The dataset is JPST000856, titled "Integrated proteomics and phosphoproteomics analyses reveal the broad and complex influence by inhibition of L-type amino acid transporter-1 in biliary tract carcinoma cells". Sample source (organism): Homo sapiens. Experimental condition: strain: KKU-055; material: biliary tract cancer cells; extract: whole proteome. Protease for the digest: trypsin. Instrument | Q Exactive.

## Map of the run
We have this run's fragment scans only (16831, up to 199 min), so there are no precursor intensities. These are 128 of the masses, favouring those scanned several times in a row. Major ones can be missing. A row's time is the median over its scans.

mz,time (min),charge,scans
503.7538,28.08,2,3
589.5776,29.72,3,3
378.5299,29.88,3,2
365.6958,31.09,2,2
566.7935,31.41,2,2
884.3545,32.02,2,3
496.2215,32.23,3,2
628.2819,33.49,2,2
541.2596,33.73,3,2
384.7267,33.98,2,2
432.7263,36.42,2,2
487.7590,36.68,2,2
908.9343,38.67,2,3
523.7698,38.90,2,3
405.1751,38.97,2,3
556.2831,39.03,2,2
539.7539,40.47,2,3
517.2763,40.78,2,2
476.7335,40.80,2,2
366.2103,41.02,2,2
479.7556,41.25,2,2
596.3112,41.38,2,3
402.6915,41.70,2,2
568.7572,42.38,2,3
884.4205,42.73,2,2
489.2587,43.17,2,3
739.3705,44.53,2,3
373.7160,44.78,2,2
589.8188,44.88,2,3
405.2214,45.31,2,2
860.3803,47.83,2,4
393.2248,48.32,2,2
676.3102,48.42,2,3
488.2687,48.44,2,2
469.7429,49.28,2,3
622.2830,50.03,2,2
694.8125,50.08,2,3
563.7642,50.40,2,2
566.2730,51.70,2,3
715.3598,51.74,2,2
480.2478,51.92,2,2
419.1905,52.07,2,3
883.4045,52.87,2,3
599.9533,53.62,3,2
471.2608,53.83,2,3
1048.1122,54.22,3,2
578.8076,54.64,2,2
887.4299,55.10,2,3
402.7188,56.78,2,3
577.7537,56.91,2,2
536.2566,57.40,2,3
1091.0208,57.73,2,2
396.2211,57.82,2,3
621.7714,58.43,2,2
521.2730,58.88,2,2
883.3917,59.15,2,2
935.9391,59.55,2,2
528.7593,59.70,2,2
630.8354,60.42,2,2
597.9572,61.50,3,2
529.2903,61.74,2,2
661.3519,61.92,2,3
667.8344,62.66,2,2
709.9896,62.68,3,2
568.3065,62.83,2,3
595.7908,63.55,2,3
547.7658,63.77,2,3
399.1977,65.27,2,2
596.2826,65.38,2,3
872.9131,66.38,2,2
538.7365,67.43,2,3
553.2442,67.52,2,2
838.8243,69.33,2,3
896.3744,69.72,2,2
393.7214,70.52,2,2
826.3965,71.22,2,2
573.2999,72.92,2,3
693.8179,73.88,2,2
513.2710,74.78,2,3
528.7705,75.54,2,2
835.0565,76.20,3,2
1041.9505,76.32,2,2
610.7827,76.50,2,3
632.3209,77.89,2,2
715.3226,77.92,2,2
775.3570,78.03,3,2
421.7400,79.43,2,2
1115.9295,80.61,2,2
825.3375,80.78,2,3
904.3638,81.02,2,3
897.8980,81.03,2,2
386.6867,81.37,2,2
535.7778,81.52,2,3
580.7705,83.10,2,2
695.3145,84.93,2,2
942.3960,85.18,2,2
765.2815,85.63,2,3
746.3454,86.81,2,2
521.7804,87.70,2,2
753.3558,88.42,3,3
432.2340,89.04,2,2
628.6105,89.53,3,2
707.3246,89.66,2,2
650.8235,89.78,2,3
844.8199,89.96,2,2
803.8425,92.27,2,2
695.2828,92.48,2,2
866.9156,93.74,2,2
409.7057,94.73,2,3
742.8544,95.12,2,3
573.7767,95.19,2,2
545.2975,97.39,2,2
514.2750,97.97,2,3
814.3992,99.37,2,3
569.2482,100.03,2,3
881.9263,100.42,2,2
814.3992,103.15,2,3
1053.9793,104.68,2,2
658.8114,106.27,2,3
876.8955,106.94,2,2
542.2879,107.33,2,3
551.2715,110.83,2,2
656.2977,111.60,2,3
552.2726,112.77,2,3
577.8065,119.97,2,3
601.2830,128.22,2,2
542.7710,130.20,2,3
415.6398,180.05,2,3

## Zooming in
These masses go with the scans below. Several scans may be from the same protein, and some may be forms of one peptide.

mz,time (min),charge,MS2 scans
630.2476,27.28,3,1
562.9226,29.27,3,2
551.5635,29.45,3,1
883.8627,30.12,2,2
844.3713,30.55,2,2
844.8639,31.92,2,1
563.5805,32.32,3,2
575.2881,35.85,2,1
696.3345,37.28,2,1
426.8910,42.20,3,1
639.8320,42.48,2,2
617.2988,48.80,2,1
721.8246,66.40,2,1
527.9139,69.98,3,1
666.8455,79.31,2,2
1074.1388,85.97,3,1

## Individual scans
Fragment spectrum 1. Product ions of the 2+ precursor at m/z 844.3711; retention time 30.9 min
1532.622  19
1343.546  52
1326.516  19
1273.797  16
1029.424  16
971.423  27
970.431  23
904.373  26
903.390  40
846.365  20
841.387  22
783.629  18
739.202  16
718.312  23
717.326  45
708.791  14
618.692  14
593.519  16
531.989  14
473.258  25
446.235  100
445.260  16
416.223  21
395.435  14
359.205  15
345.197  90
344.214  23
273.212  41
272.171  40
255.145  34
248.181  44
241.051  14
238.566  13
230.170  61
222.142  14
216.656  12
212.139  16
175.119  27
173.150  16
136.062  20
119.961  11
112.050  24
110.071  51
Putative IDs:
* (tmt)-NEEDEGHSN(deam)SSPR	95%
Annotation:
  175.119 y1
  272.171 y2
  359.205 y3
  446.235 y4
  971.423 y9
  344.214 b1
  473.258 b2
  717.326 b4
  846.365 b5
  903.390 b6
  708.791 b11^2
  255.145 y2-17
  1326.516 y12-18
  445.260 a2
  110.071 imm H
  230.170 cleaved tag

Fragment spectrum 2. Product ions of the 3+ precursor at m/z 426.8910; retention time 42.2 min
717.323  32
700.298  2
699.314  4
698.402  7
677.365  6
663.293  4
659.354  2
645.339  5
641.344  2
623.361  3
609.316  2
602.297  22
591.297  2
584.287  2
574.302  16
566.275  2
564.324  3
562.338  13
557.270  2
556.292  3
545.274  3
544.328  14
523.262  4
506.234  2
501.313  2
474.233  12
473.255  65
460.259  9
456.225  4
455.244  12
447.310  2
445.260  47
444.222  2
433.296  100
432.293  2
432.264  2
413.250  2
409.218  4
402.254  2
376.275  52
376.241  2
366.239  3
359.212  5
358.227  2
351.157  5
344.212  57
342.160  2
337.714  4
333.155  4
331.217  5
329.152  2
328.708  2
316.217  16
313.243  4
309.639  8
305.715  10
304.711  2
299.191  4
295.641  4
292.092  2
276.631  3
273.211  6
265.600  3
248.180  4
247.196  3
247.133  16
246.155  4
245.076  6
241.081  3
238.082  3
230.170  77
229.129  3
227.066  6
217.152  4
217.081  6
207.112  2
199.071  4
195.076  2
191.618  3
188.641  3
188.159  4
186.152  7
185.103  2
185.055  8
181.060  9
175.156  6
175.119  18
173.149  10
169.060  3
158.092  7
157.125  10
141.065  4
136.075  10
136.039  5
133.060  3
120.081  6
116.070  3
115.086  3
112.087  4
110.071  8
Putative IDs:
* (tmt)-NEEDEGK(tmt)	95%
Annotation:
  376.275 y1
  188.641 y1^2
  433.296 y2
  217.152 y2^2
  562.338 y3
  677.365 y4
  344.212 b1
  473.255 b2
  602.297 b3
  717.323 b4
  544.328 y3-18
  659.354 y4-18
  455.244 b2-18
  456.225 b2-17
  584.287 b3-18
  699.314 b4-18
  700.298 b4-17
  316.217 a1
  445.260 a2
  574.302 a3
  217.081 internal-ED-28
  227.066 internal-ED-18
  245.076 internal-ED
  230.170 cleaved tag

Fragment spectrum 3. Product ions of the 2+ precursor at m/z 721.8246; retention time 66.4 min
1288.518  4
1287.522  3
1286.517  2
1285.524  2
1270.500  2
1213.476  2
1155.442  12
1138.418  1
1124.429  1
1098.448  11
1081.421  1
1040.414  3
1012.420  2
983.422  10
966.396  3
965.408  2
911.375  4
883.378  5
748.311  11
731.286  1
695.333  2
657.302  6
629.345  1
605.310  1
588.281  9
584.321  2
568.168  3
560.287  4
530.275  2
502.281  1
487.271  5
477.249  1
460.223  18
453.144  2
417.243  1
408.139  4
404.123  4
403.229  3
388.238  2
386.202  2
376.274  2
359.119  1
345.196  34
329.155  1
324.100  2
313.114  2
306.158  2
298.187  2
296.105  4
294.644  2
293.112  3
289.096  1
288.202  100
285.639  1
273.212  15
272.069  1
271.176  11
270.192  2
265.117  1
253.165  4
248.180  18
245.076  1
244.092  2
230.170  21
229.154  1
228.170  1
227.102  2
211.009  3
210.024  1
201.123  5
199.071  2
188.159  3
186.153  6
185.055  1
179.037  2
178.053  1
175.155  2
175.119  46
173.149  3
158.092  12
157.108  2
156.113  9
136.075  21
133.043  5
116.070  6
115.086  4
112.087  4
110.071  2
Putative IDs:
* (tmt)-N(deam)DQC(cam)YEDIR	99%
Annotation:
  175.119 y1
  288.202 y2
  403.229 y3
  695.333 y5
  983.422 y7
  1098.448 y8
  345.196 b1
  460.223 b2
  588.281 b3
  748.311 b4
  911.375 b5
  1040.414 b6
  1155.442 b7
  157.108 y1-18
  158.092 y1-17
  270.192 y2-18
  271.176 y2-17
  386.202 y3-17
  965.408 y7-18
  966.396 y7-17
  1081.421 y8-17
  731.286 b4-17
  1138.418 b7-17
  560.287 a3
  883.378 a5
  1012.420 a6
  244.092 internal-DQ
  245.076 internal-ED
  265.117 internal-YE-28
  289.096 internal-QC(cam)
  293.112 internal-YE
  296.105 internal-C(cam)Y-28
  324.100 internal-C(cam)Y
  404.123 internal-DQC(cam)
  408.139 internal-YED
  453.144 internal-C(cam)YE
  568.168 internal-C(cam)YED
  112.087 imm R-17
  133.043 imm C(cam)
  136.075 imm Y
  230.170 cleaved tag

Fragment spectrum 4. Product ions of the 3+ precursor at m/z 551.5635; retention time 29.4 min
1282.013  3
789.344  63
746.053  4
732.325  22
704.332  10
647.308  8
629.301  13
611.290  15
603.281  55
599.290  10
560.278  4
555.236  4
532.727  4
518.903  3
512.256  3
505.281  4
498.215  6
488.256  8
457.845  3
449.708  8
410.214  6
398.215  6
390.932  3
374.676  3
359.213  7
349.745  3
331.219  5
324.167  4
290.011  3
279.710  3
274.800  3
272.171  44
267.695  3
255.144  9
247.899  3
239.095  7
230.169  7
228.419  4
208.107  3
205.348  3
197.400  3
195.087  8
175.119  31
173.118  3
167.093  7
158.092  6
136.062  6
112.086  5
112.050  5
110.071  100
Putative IDs:
* (tmt)-EEDEGHS(ph)NSSPR	95%
Annotation:
  175.119 y1
  272.171 y2
  560.278 y5
  359.213 b1
  488.256 b2
  603.281 b3
  732.325 b4
  789.344 b5
  158.092 y1-17
  255.144 y2-17
  629.301 y6-98
  498.215 b7-98^2
  555.236 b8-98^2
  331.219 a1
  704.332 a4
  518.903 p-98^3
  167.093 internal-GH-28
  195.087 internal-GH
  110.071 imm H
  112.086 imm R-17
  230.169 cleaved tag

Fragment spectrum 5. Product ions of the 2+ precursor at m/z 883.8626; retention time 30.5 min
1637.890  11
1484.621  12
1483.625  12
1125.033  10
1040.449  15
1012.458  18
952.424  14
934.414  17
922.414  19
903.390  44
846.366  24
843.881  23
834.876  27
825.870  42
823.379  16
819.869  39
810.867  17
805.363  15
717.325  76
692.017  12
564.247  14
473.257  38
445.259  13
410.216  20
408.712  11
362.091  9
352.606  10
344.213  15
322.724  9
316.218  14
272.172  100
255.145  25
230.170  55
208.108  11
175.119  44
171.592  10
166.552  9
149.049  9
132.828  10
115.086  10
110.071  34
Relative to scan 4, the neutral mass is about 114.04 Da heavier. Recurring here: scan 4's y1 and y2. Moved by the same mass: scan 4's b1 to 473.257 (b2 here), b3 to 717.325 (b4 here), b4 to 846.366 (b5 here), b5 to 903.390 (b6 here).
Putative IDs:
* (tmt)-NEEDEGHSNSS(ph)PR	85%
* (tmt)-NEEDEGHSNS(ph)SPR	5%
* (tmt)-NEEDEGHS(ph)NSSPR	5%
The peaks do not settle the modification site.
Annotation, taking the likeliest candidate:
  175.119 y1
  272.172 y2
  344.213 b1
  473.257 b2
  717.325 b4
  846.366 b5
  903.390 b6
  1040.449 b7
  564.247 b8^2
  255.145 y2-17
  823.379 y8-98
  952.424 y9-98
  316.218 a1
  445.259 a2
  1012.458 a7
  834.876 p-98^2
  110.071 imm H
  230.170 cleaved tag

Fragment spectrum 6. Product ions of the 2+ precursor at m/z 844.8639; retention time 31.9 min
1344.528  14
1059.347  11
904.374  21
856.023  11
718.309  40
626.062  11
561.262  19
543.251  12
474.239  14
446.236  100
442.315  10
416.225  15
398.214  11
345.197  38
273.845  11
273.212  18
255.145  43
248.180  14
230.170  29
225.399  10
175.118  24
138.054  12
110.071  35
Relative to scan 1, the neutral mass is about 0.99 Da heavier. The peaks in common include scan 1's y1 and y4. Moved by the same mass: that scan's b1 to 345.197, b2 to 474.239, b4 to 718.309, b6 to 904.374.
Putative IDs:
* (tmt)-N(deam)EEDEGHSN(deam)SSPR	99%
Annotation:
  175.118 y1
  446.236 y4
  561.262 y5
  1344.528 y12
  345.197 b1
  474.239 b2
  718.309 b4
  904.374 b6
  255.145 y2-17
  543.251 y5-18
  110.071 imm H
  230.170 cleaved tag

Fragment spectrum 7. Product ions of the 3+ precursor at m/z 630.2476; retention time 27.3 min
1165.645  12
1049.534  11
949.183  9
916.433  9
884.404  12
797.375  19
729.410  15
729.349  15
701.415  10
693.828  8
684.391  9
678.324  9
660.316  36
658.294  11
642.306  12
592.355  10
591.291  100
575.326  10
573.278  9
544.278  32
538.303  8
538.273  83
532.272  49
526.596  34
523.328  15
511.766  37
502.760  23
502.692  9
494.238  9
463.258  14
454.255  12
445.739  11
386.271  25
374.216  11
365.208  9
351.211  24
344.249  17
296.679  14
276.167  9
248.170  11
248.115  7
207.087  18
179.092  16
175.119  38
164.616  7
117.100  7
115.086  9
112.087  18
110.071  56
Putative IDs:
* (tmt)-RHS(ph)HS(ph)HS(ph)PMSTR	99%
Annotation:
  175.119 y1
  276.167 y2
  494.238 y4
  591.291 y5
  386.271 b1
  523.328 b2
  573.278 y5-18
  660.316 y6-98
  797.375 y7-98
  592.355 b3-98
  296.679 b3-98^2
  729.410 b4-98
  365.208 b4-98^2
  110.071 imm H
  112.087 imm R-17

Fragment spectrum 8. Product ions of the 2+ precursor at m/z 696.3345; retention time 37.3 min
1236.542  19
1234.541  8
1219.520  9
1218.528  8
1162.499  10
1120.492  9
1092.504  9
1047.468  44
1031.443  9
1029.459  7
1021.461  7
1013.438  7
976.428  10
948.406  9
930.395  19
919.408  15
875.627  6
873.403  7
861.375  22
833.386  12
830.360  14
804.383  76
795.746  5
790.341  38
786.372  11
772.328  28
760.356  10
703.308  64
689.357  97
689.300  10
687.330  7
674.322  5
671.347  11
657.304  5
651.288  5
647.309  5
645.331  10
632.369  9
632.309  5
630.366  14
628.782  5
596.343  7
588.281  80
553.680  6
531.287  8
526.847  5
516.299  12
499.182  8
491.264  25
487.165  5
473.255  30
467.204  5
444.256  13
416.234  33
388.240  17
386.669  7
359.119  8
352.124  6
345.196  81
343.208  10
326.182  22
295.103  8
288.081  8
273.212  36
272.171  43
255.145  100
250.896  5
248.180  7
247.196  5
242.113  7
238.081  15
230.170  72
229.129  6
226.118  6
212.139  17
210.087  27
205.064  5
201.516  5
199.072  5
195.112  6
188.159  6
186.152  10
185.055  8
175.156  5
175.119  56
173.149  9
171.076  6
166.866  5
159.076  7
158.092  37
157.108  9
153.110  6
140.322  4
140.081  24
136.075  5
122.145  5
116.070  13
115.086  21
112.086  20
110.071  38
Putative IDs:
* (tmt)-DAGN(deam)DSASTAPR	99%
Annotation:
  175.119 y1
  272.171 y2
  343.208 y3
  444.256 y4
  531.287 y5
  689.357 y7
  804.383 y8
  919.408 y9
  976.428 y10
  1047.468 y11
  345.196 b1
  416.234 b2
  473.255 b3
  588.281 b4
  703.308 b5
  790.341 b6
  861.375 b7
  948.406 b8
  1120.492 b10
  157.108 y1-18
  158.092 y1-17
  255.145 y2-17
  326.182 y3-17
  671.347 y7-18
  786.372 y8-18
  1029.459 y11-18
  772.328 b6-18
  930.395 b8-18
  1031.443 b9-18
  388.240 a2
  833.386 a7
  1092.504 a10
  687.330 p-18^2
  159.076 internal-SA
  288.081 internal-GN(deam)D
  359.119 internal-AGN(deam)D
  112.086 imm R-17
  230.170 cleaved tag

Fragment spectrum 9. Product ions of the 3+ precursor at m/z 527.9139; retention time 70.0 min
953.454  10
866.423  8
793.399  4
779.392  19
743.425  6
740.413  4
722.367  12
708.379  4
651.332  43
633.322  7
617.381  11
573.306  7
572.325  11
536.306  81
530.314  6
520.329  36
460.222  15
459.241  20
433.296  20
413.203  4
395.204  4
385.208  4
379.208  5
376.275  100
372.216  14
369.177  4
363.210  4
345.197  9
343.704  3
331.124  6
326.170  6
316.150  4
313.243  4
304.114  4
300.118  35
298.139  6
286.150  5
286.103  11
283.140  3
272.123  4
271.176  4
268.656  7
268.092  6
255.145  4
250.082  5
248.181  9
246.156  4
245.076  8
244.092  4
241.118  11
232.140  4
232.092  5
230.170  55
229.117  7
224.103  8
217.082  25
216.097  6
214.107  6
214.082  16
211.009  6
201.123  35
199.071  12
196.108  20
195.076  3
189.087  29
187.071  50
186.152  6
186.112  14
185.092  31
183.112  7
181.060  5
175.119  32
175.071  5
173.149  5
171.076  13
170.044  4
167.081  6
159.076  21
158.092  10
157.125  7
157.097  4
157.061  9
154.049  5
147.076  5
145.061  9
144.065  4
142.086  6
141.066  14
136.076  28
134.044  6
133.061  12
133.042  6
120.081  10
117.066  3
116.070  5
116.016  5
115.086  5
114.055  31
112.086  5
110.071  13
Putative IDs:
* (ac)-AADISESSGADC(cam)K(tmt)	99%
Annotation:
  376.275 y1
  536.306 y2
  268.656 y2^2
  651.332 y3
  326.170 y3^2
  722.367 y4
  779.392 y5
  866.423 y6
  953.454 y7
  114.055 b1
  185.092 b2
  300.118 b3
  413.203 b4
  633.322 y3-18
  167.081 b2-18
  157.097 a2
  272.123 a3
  385.208 a4
  214.082 internal-SSG-18
  216.097 internal-SGA
  232.092 internal-SSG
  244.092 internal-GAD
  286.103 internal-SES-18
  298.139 internal-DIS-18
  304.114 internal-SES
  316.150 internal-DIS
  331.124 internal-SGAD
  133.042 imm C(cam)
  230.170 cleaved tag

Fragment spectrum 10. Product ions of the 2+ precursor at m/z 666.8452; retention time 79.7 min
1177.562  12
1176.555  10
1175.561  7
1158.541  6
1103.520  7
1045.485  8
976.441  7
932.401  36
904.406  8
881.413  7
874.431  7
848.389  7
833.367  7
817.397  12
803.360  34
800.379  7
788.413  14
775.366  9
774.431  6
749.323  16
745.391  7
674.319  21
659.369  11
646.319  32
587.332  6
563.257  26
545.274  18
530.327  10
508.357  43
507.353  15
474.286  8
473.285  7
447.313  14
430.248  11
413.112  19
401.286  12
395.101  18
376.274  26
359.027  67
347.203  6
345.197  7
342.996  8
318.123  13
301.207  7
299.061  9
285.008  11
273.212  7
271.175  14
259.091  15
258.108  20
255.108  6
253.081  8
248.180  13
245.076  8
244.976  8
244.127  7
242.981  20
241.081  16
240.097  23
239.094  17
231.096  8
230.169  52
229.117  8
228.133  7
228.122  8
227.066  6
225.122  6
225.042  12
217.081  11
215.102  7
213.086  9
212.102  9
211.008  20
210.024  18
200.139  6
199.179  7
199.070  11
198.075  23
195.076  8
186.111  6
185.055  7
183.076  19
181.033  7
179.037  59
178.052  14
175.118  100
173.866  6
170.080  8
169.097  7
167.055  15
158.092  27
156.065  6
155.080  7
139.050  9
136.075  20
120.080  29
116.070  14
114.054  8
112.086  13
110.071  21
Putative IDs:
* (tmt)-AEDEEELLR	99%
Annotation:
  175.118 y1
  401.286 y3
  530.327 y4
  659.369 y5
  788.413 y6
  301.207 b1
  430.248 b2
  545.274 b3
  674.319 b4
  803.360 b5
  932.401 b6
  1045.485 b7
  158.092 y1-17
  271.175 y2-17
  273.212 a1
  646.319 a4
  775.366 a5
  904.406 a6
  112.086 imm R-17
  230.169 cleaved tag

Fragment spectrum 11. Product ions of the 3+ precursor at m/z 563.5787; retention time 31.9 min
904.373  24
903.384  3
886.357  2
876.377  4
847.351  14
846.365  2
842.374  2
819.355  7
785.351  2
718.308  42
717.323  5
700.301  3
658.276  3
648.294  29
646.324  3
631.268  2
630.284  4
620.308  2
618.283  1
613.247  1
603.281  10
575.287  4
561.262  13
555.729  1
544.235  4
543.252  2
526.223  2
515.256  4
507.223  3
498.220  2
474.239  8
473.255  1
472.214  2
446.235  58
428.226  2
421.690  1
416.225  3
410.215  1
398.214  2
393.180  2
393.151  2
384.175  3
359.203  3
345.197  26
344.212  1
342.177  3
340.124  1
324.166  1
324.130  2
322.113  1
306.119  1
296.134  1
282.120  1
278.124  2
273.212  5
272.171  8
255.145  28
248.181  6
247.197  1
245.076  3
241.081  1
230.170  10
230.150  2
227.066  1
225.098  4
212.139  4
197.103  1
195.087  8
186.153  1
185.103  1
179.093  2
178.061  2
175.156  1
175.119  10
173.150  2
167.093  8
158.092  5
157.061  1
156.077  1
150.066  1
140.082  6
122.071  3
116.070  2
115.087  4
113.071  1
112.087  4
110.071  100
The same neutral mass as scan 6, at another charge and at about the same time. Recurring here: that scan's b1, b2, b4, b6, y1, y4 and y5.
Putative IDs:
* (tmt)-N(deam)EEDEGHSN(deam)SSPR	99%
Annotation:
  175.119 y1
  272.171 y2
  359.203 y3
  446.235 y4
  561.262 y5
  648.294 y6
  785.351 y7
  393.180 y7^2
  842.374 y8
  421.690 y8^2
  345.197 b1
  474.239 b2
  603.281 b3
  718.308 b4
  847.351 b5
  904.373 b6
  158.092 y1-17
  255.145 y2-17
  342.177 y3-17
  428.226 y4-18
  543.252 y5-18
  544.235 y5-17
  630.284 y6-18
  631.268 y6-17
  384.175 y7-18^2
  700.301 b4-18
  886.357 b6-18
  555.729 b8-18^2
  613.247 b9-18^2
  575.287 a3
  819.355 a5
  876.377 a6
  167.093 internal-GH-28
  195.087 internal-GH
  197.103 internal-HS-28
  225.098 internal-HS
  227.066 internal-ED-18
  245.076 internal-ED
  282.120 internal-GHS
  306.119 internal-EGH-18
  322.113 internal-HSN(deam)-18
  324.130 internal-EGH
  340.124 internal-HSN(deam)
  110.071 imm H
  112.087 imm R-17
  230.170 cleaved tag

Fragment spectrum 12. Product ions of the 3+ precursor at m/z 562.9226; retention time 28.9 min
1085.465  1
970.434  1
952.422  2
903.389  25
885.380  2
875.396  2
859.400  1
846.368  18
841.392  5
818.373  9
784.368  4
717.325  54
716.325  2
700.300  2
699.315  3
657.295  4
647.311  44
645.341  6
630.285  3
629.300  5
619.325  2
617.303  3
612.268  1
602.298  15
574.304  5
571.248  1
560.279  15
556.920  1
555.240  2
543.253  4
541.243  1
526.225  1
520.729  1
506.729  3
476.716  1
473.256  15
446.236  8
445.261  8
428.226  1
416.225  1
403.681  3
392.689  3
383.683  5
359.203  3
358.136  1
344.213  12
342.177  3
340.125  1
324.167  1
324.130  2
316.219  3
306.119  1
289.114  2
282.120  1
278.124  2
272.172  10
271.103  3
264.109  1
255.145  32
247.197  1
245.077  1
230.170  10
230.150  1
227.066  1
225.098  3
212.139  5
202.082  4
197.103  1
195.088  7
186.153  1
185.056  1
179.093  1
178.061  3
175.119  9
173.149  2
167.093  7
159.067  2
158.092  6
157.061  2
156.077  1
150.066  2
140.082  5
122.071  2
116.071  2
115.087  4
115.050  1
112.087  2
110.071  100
Compared with scan 1, this peptide measures about 0.98 Da lighter. Recurring here: scan 1's b2, b4, b5, b6, y1, y2, y3 and y4. Shifted by that mass: scan 1's y9 to 970.434.
Putative IDs:
* (tmt)-NEEDEGHSNSSPR	99%
Annotation:
  175.119 y1
  272.172 y2
  359.203 y3
  446.236 y4
  560.279 y5
  647.311 y6
  784.368 y7
  392.689 y7^2
  841.392 y8
  970.434 y9
  1085.465 y10
  344.213 b1
  473.256 b2
  602.298 b3
  717.325 b4
  846.368 b5
  903.389 b6
  520.729 b7^2
  158.092 y1-17
  255.145 y2-17
  342.177 y3-17
  428.226 y4-18
  543.253 y5-17
  629.300 y6-18
  630.285 y6-17
  383.683 y7-18^2
  952.422 y9-18
  476.716 y9-18^2
  699.315 b4-18
  700.300 b4-17
  885.380 b6-18
  555.240 b8-18^2
  316.219 a1
  445.261 a2
  574.304 a3
  818.373 a5
  875.396 a6
  556.920 p-18^3
  167.093 internal-GH-28
  195.088 internal-GH
  197.103 internal-HS-28
  202.082 internal-SN
  225.098 internal-HS
  227.066 internal-ED-18
  245.077 internal-ED
  264.109 internal-GHS-18
  271.103 internal-SNS-18
  282.120 internal-GHS
  289.114 internal-SNS
  306.119 internal-EGH-18
  324.130 internal-EGH
  110.071 imm H
  112.087 imm R-17
  230.170 cleaved tag

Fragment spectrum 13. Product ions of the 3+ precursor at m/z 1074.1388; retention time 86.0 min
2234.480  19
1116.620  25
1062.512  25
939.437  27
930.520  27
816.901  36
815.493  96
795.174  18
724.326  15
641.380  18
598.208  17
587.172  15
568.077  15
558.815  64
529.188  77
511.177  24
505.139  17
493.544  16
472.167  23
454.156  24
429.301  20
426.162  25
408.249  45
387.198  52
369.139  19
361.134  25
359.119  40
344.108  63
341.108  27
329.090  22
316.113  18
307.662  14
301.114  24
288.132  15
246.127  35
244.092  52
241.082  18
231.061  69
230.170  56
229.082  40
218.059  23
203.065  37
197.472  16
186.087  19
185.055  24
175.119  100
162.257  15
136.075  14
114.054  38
Putative IDs:
* (ac)-ADDQGC(cam)IEEQGVEDSANEDSVDAK(tmt)PDR	90%
Annotation:
  175.119 y1
  387.198 y3
  815.493 y5
  408.249 y5^2
  930.520 y6
  1116.620 y8
  558.815 y8^2
  816.901 y13^2
  114.054 b1
  229.082 b2
  344.108 b3
  472.167 b4
  529.188 b5
  454.156 b4-18
  511.177 b5-18
  316.113 a3
  185.055 internal-DS-18
  186.087 internal-QG
  203.065 internal-DS
  218.059 internal-GC(cam)
  231.061 internal-DD
  244.092 internal-DQ
  301.114 internal-DQG
  359.119 internal-DDQ
  429.301 internal-AK(tmt)
  641.380 internal-DAK(tmt)P
  230.170 cleaved tag

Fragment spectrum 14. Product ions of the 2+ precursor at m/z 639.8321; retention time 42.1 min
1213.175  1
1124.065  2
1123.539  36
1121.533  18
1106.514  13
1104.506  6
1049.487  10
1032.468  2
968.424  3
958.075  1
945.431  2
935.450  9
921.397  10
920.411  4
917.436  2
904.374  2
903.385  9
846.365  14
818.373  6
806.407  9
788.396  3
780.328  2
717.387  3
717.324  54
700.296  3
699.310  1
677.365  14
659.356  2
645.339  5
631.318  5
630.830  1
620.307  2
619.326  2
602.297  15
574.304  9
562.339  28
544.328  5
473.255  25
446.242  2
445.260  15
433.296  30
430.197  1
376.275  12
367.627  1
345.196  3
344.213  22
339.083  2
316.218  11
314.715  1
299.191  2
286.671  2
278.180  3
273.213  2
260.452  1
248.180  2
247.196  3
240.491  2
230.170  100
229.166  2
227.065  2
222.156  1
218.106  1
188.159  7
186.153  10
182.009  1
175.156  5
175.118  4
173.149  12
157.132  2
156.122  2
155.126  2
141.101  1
The same neutral mass as scan 2, in a different charge state and at about the same time. Recurring here: scan 2's b1, b2, b3, b4, y1, y2, y3 and y4.
Putative IDs:
* (tmt)-NEEDEGK(tmt)	99%
Annotation:
  376.275 y1
  433.296 y2
  562.339 y3
  677.365 y4
  806.407 y5
  935.450 y6
  344.213 b1
  473.255 b2
  602.297 b3
  717.324 b4
  846.365 b5
  903.385 b6
  544.328 y3-18
  659.356 y4-18
  788.396 y5-18
  917.436 y6-18
  699.310 b4-18
  700.296 b4-17
  316.218 a1
  445.260 a2
  574.304 a3
  818.373 a5
  630.830 p-18^2
  631.318 p-17^2
  230.170 cleaved tag

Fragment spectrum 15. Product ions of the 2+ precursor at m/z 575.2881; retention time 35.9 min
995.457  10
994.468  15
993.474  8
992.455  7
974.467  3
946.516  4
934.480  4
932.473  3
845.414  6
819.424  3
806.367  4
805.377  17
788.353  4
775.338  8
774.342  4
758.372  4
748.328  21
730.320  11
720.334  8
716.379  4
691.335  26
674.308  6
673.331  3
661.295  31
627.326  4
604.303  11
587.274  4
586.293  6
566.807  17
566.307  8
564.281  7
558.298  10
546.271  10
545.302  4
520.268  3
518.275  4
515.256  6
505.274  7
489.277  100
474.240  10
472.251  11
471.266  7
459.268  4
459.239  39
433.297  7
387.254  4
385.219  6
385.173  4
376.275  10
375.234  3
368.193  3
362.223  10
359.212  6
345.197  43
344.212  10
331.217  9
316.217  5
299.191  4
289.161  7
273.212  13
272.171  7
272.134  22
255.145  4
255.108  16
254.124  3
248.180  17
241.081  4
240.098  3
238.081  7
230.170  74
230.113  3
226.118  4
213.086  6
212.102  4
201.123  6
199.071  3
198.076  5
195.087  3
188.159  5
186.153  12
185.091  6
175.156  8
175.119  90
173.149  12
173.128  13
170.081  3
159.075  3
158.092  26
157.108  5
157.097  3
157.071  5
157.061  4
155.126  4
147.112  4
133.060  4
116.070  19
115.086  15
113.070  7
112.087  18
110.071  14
Putative IDs:
* (tmt)-N(deam)NSN(deam)SLNR	95%
Annotation:
  175.119 y1
  289.161 y2
  489.277 y4
  604.303 y5
  691.335 y6
  805.377 y7
  345.197 b1
  459.239 b2
  546.271 b3
  661.295 b4
  748.328 b5
  157.108 y1-18
  158.092 y1-17
  272.134 y2-17
  385.219 y3-17
  471.266 y4-18
  472.251 y4-17
  586.293 y5-18
  587.274 y5-17
  673.331 y6-18
  674.308 y6-17
  788.353 y7-17
  730.320 b5-18
  518.275 a3
  720.334 a5
  173.128 internal-SL-28
  201.123 internal-SL
  112.087 imm R-17
  230.170 cleaved tag

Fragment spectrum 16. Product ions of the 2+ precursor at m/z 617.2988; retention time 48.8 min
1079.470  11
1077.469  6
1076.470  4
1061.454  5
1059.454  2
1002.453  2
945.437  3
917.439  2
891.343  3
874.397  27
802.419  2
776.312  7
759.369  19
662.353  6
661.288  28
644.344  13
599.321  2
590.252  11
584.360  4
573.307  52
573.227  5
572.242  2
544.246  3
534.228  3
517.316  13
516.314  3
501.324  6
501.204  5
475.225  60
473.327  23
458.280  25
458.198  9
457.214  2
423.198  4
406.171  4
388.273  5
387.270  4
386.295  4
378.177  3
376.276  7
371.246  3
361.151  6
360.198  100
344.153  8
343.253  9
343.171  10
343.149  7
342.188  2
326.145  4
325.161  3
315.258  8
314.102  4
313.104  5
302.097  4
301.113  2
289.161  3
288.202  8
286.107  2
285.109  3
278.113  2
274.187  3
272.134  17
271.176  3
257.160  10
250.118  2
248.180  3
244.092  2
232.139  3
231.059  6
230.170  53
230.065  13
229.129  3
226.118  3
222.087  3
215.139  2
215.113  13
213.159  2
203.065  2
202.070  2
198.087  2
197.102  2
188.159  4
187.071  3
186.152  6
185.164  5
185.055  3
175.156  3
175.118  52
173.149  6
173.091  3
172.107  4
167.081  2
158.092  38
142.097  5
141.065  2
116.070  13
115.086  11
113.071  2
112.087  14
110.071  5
Putative IDs:
* (tmt)-LDDAN(deam)DAGGR	99%
Annotation:
  175.118 y1
  232.139 y2
  289.161 y3
  360.198 y4
  475.225 y5
  590.252 y6
  661.288 y7
  776.312 y8
  891.343 y9
  343.253 b1
  458.280 b2
  573.307 b3
  644.344 b4
  759.369 b5
  874.397 b6
  945.437 b7
  1002.453 b8
  158.092 y1-17
  215.113 y2-17
  272.134 y3-17
  342.188 y4-18
  343.171 y4-17
  457.214 y5-18
  458.198 y5-17
  572.242 y6-18
  573.227 y6-17
  315.258 a1
  917.439 a7
  187.071 internal-DA
  203.065 internal-DD-28
  231.059 internal-DD
  244.092 internal-DAG
  301.113 internal-DAGG
  302.097 internal-DDA
  112.087 imm R-17
  230.170 cleaved tag

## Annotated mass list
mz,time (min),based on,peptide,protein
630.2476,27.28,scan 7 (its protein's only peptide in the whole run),(tmt)-RHS(ph)HS(ph)HS(ph)PMSTR,TRA2B (rests on one peptide)
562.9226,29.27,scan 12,(tmt)-NEEDEGHSNSSPR,HNRNPD
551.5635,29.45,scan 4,(tmt)-EEDEGHS(ph)NSSPR,HNRNPD
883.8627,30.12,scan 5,(tmt)-NEEDEGHSNSS(ph)PR (site uncertain),HNRNPD
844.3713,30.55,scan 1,(tmt)-NEEDEGHSN(deam)SSPR,HNRNPD
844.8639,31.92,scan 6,(tmt)-N(deam)EEDEGHSN(deam)SSPR,HNRNPD
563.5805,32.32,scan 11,(tmt)-N(deam)EEDEGHSN(deam)SSPR,HNRNPD
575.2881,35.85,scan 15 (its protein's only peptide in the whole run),(tmt)-N(deam)NSN(deam)SLNR,PPP4R2 (rests on one peptide)
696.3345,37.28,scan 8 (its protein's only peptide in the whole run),(tmt)-DAGN(deam)DSASTAPR,OXR1 (rests on one peptide)
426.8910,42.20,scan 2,(tmt)-NEEDEGK(tmt),a variant or close relative of HNRNPD
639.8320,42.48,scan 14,(tmt)-NEEDEGK(tmt),a variant or close relative of HNRNPD
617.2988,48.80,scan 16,(tmt)-LDDAN(deam)DAGGR,TOP2A
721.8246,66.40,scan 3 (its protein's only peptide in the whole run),(tmt)-N(deam)DQC(cam)YEDIR,CORO1B (rests on one peptide)
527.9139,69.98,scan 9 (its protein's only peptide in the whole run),(ac)-AADISESSGADC(cam)K(tmt),DENR (rests on one peptide)
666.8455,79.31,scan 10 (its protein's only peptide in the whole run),(tmt)-AEDEEELLR,INF2 (rests on one peptide)
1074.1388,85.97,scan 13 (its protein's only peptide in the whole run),(ac)-ADDQGC(cam)IEEQGVEDSANEDSVDAK(tmt)PDR,CASP7 (rests on one peptide)

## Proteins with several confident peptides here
- Scans 1, 2, 4, 5, 6, 11, 12 and 14: 3 peptides of Heterogeneous nuclear ribonucleoprotein D0 (HNRNPD, Q14103) or of its close relatives.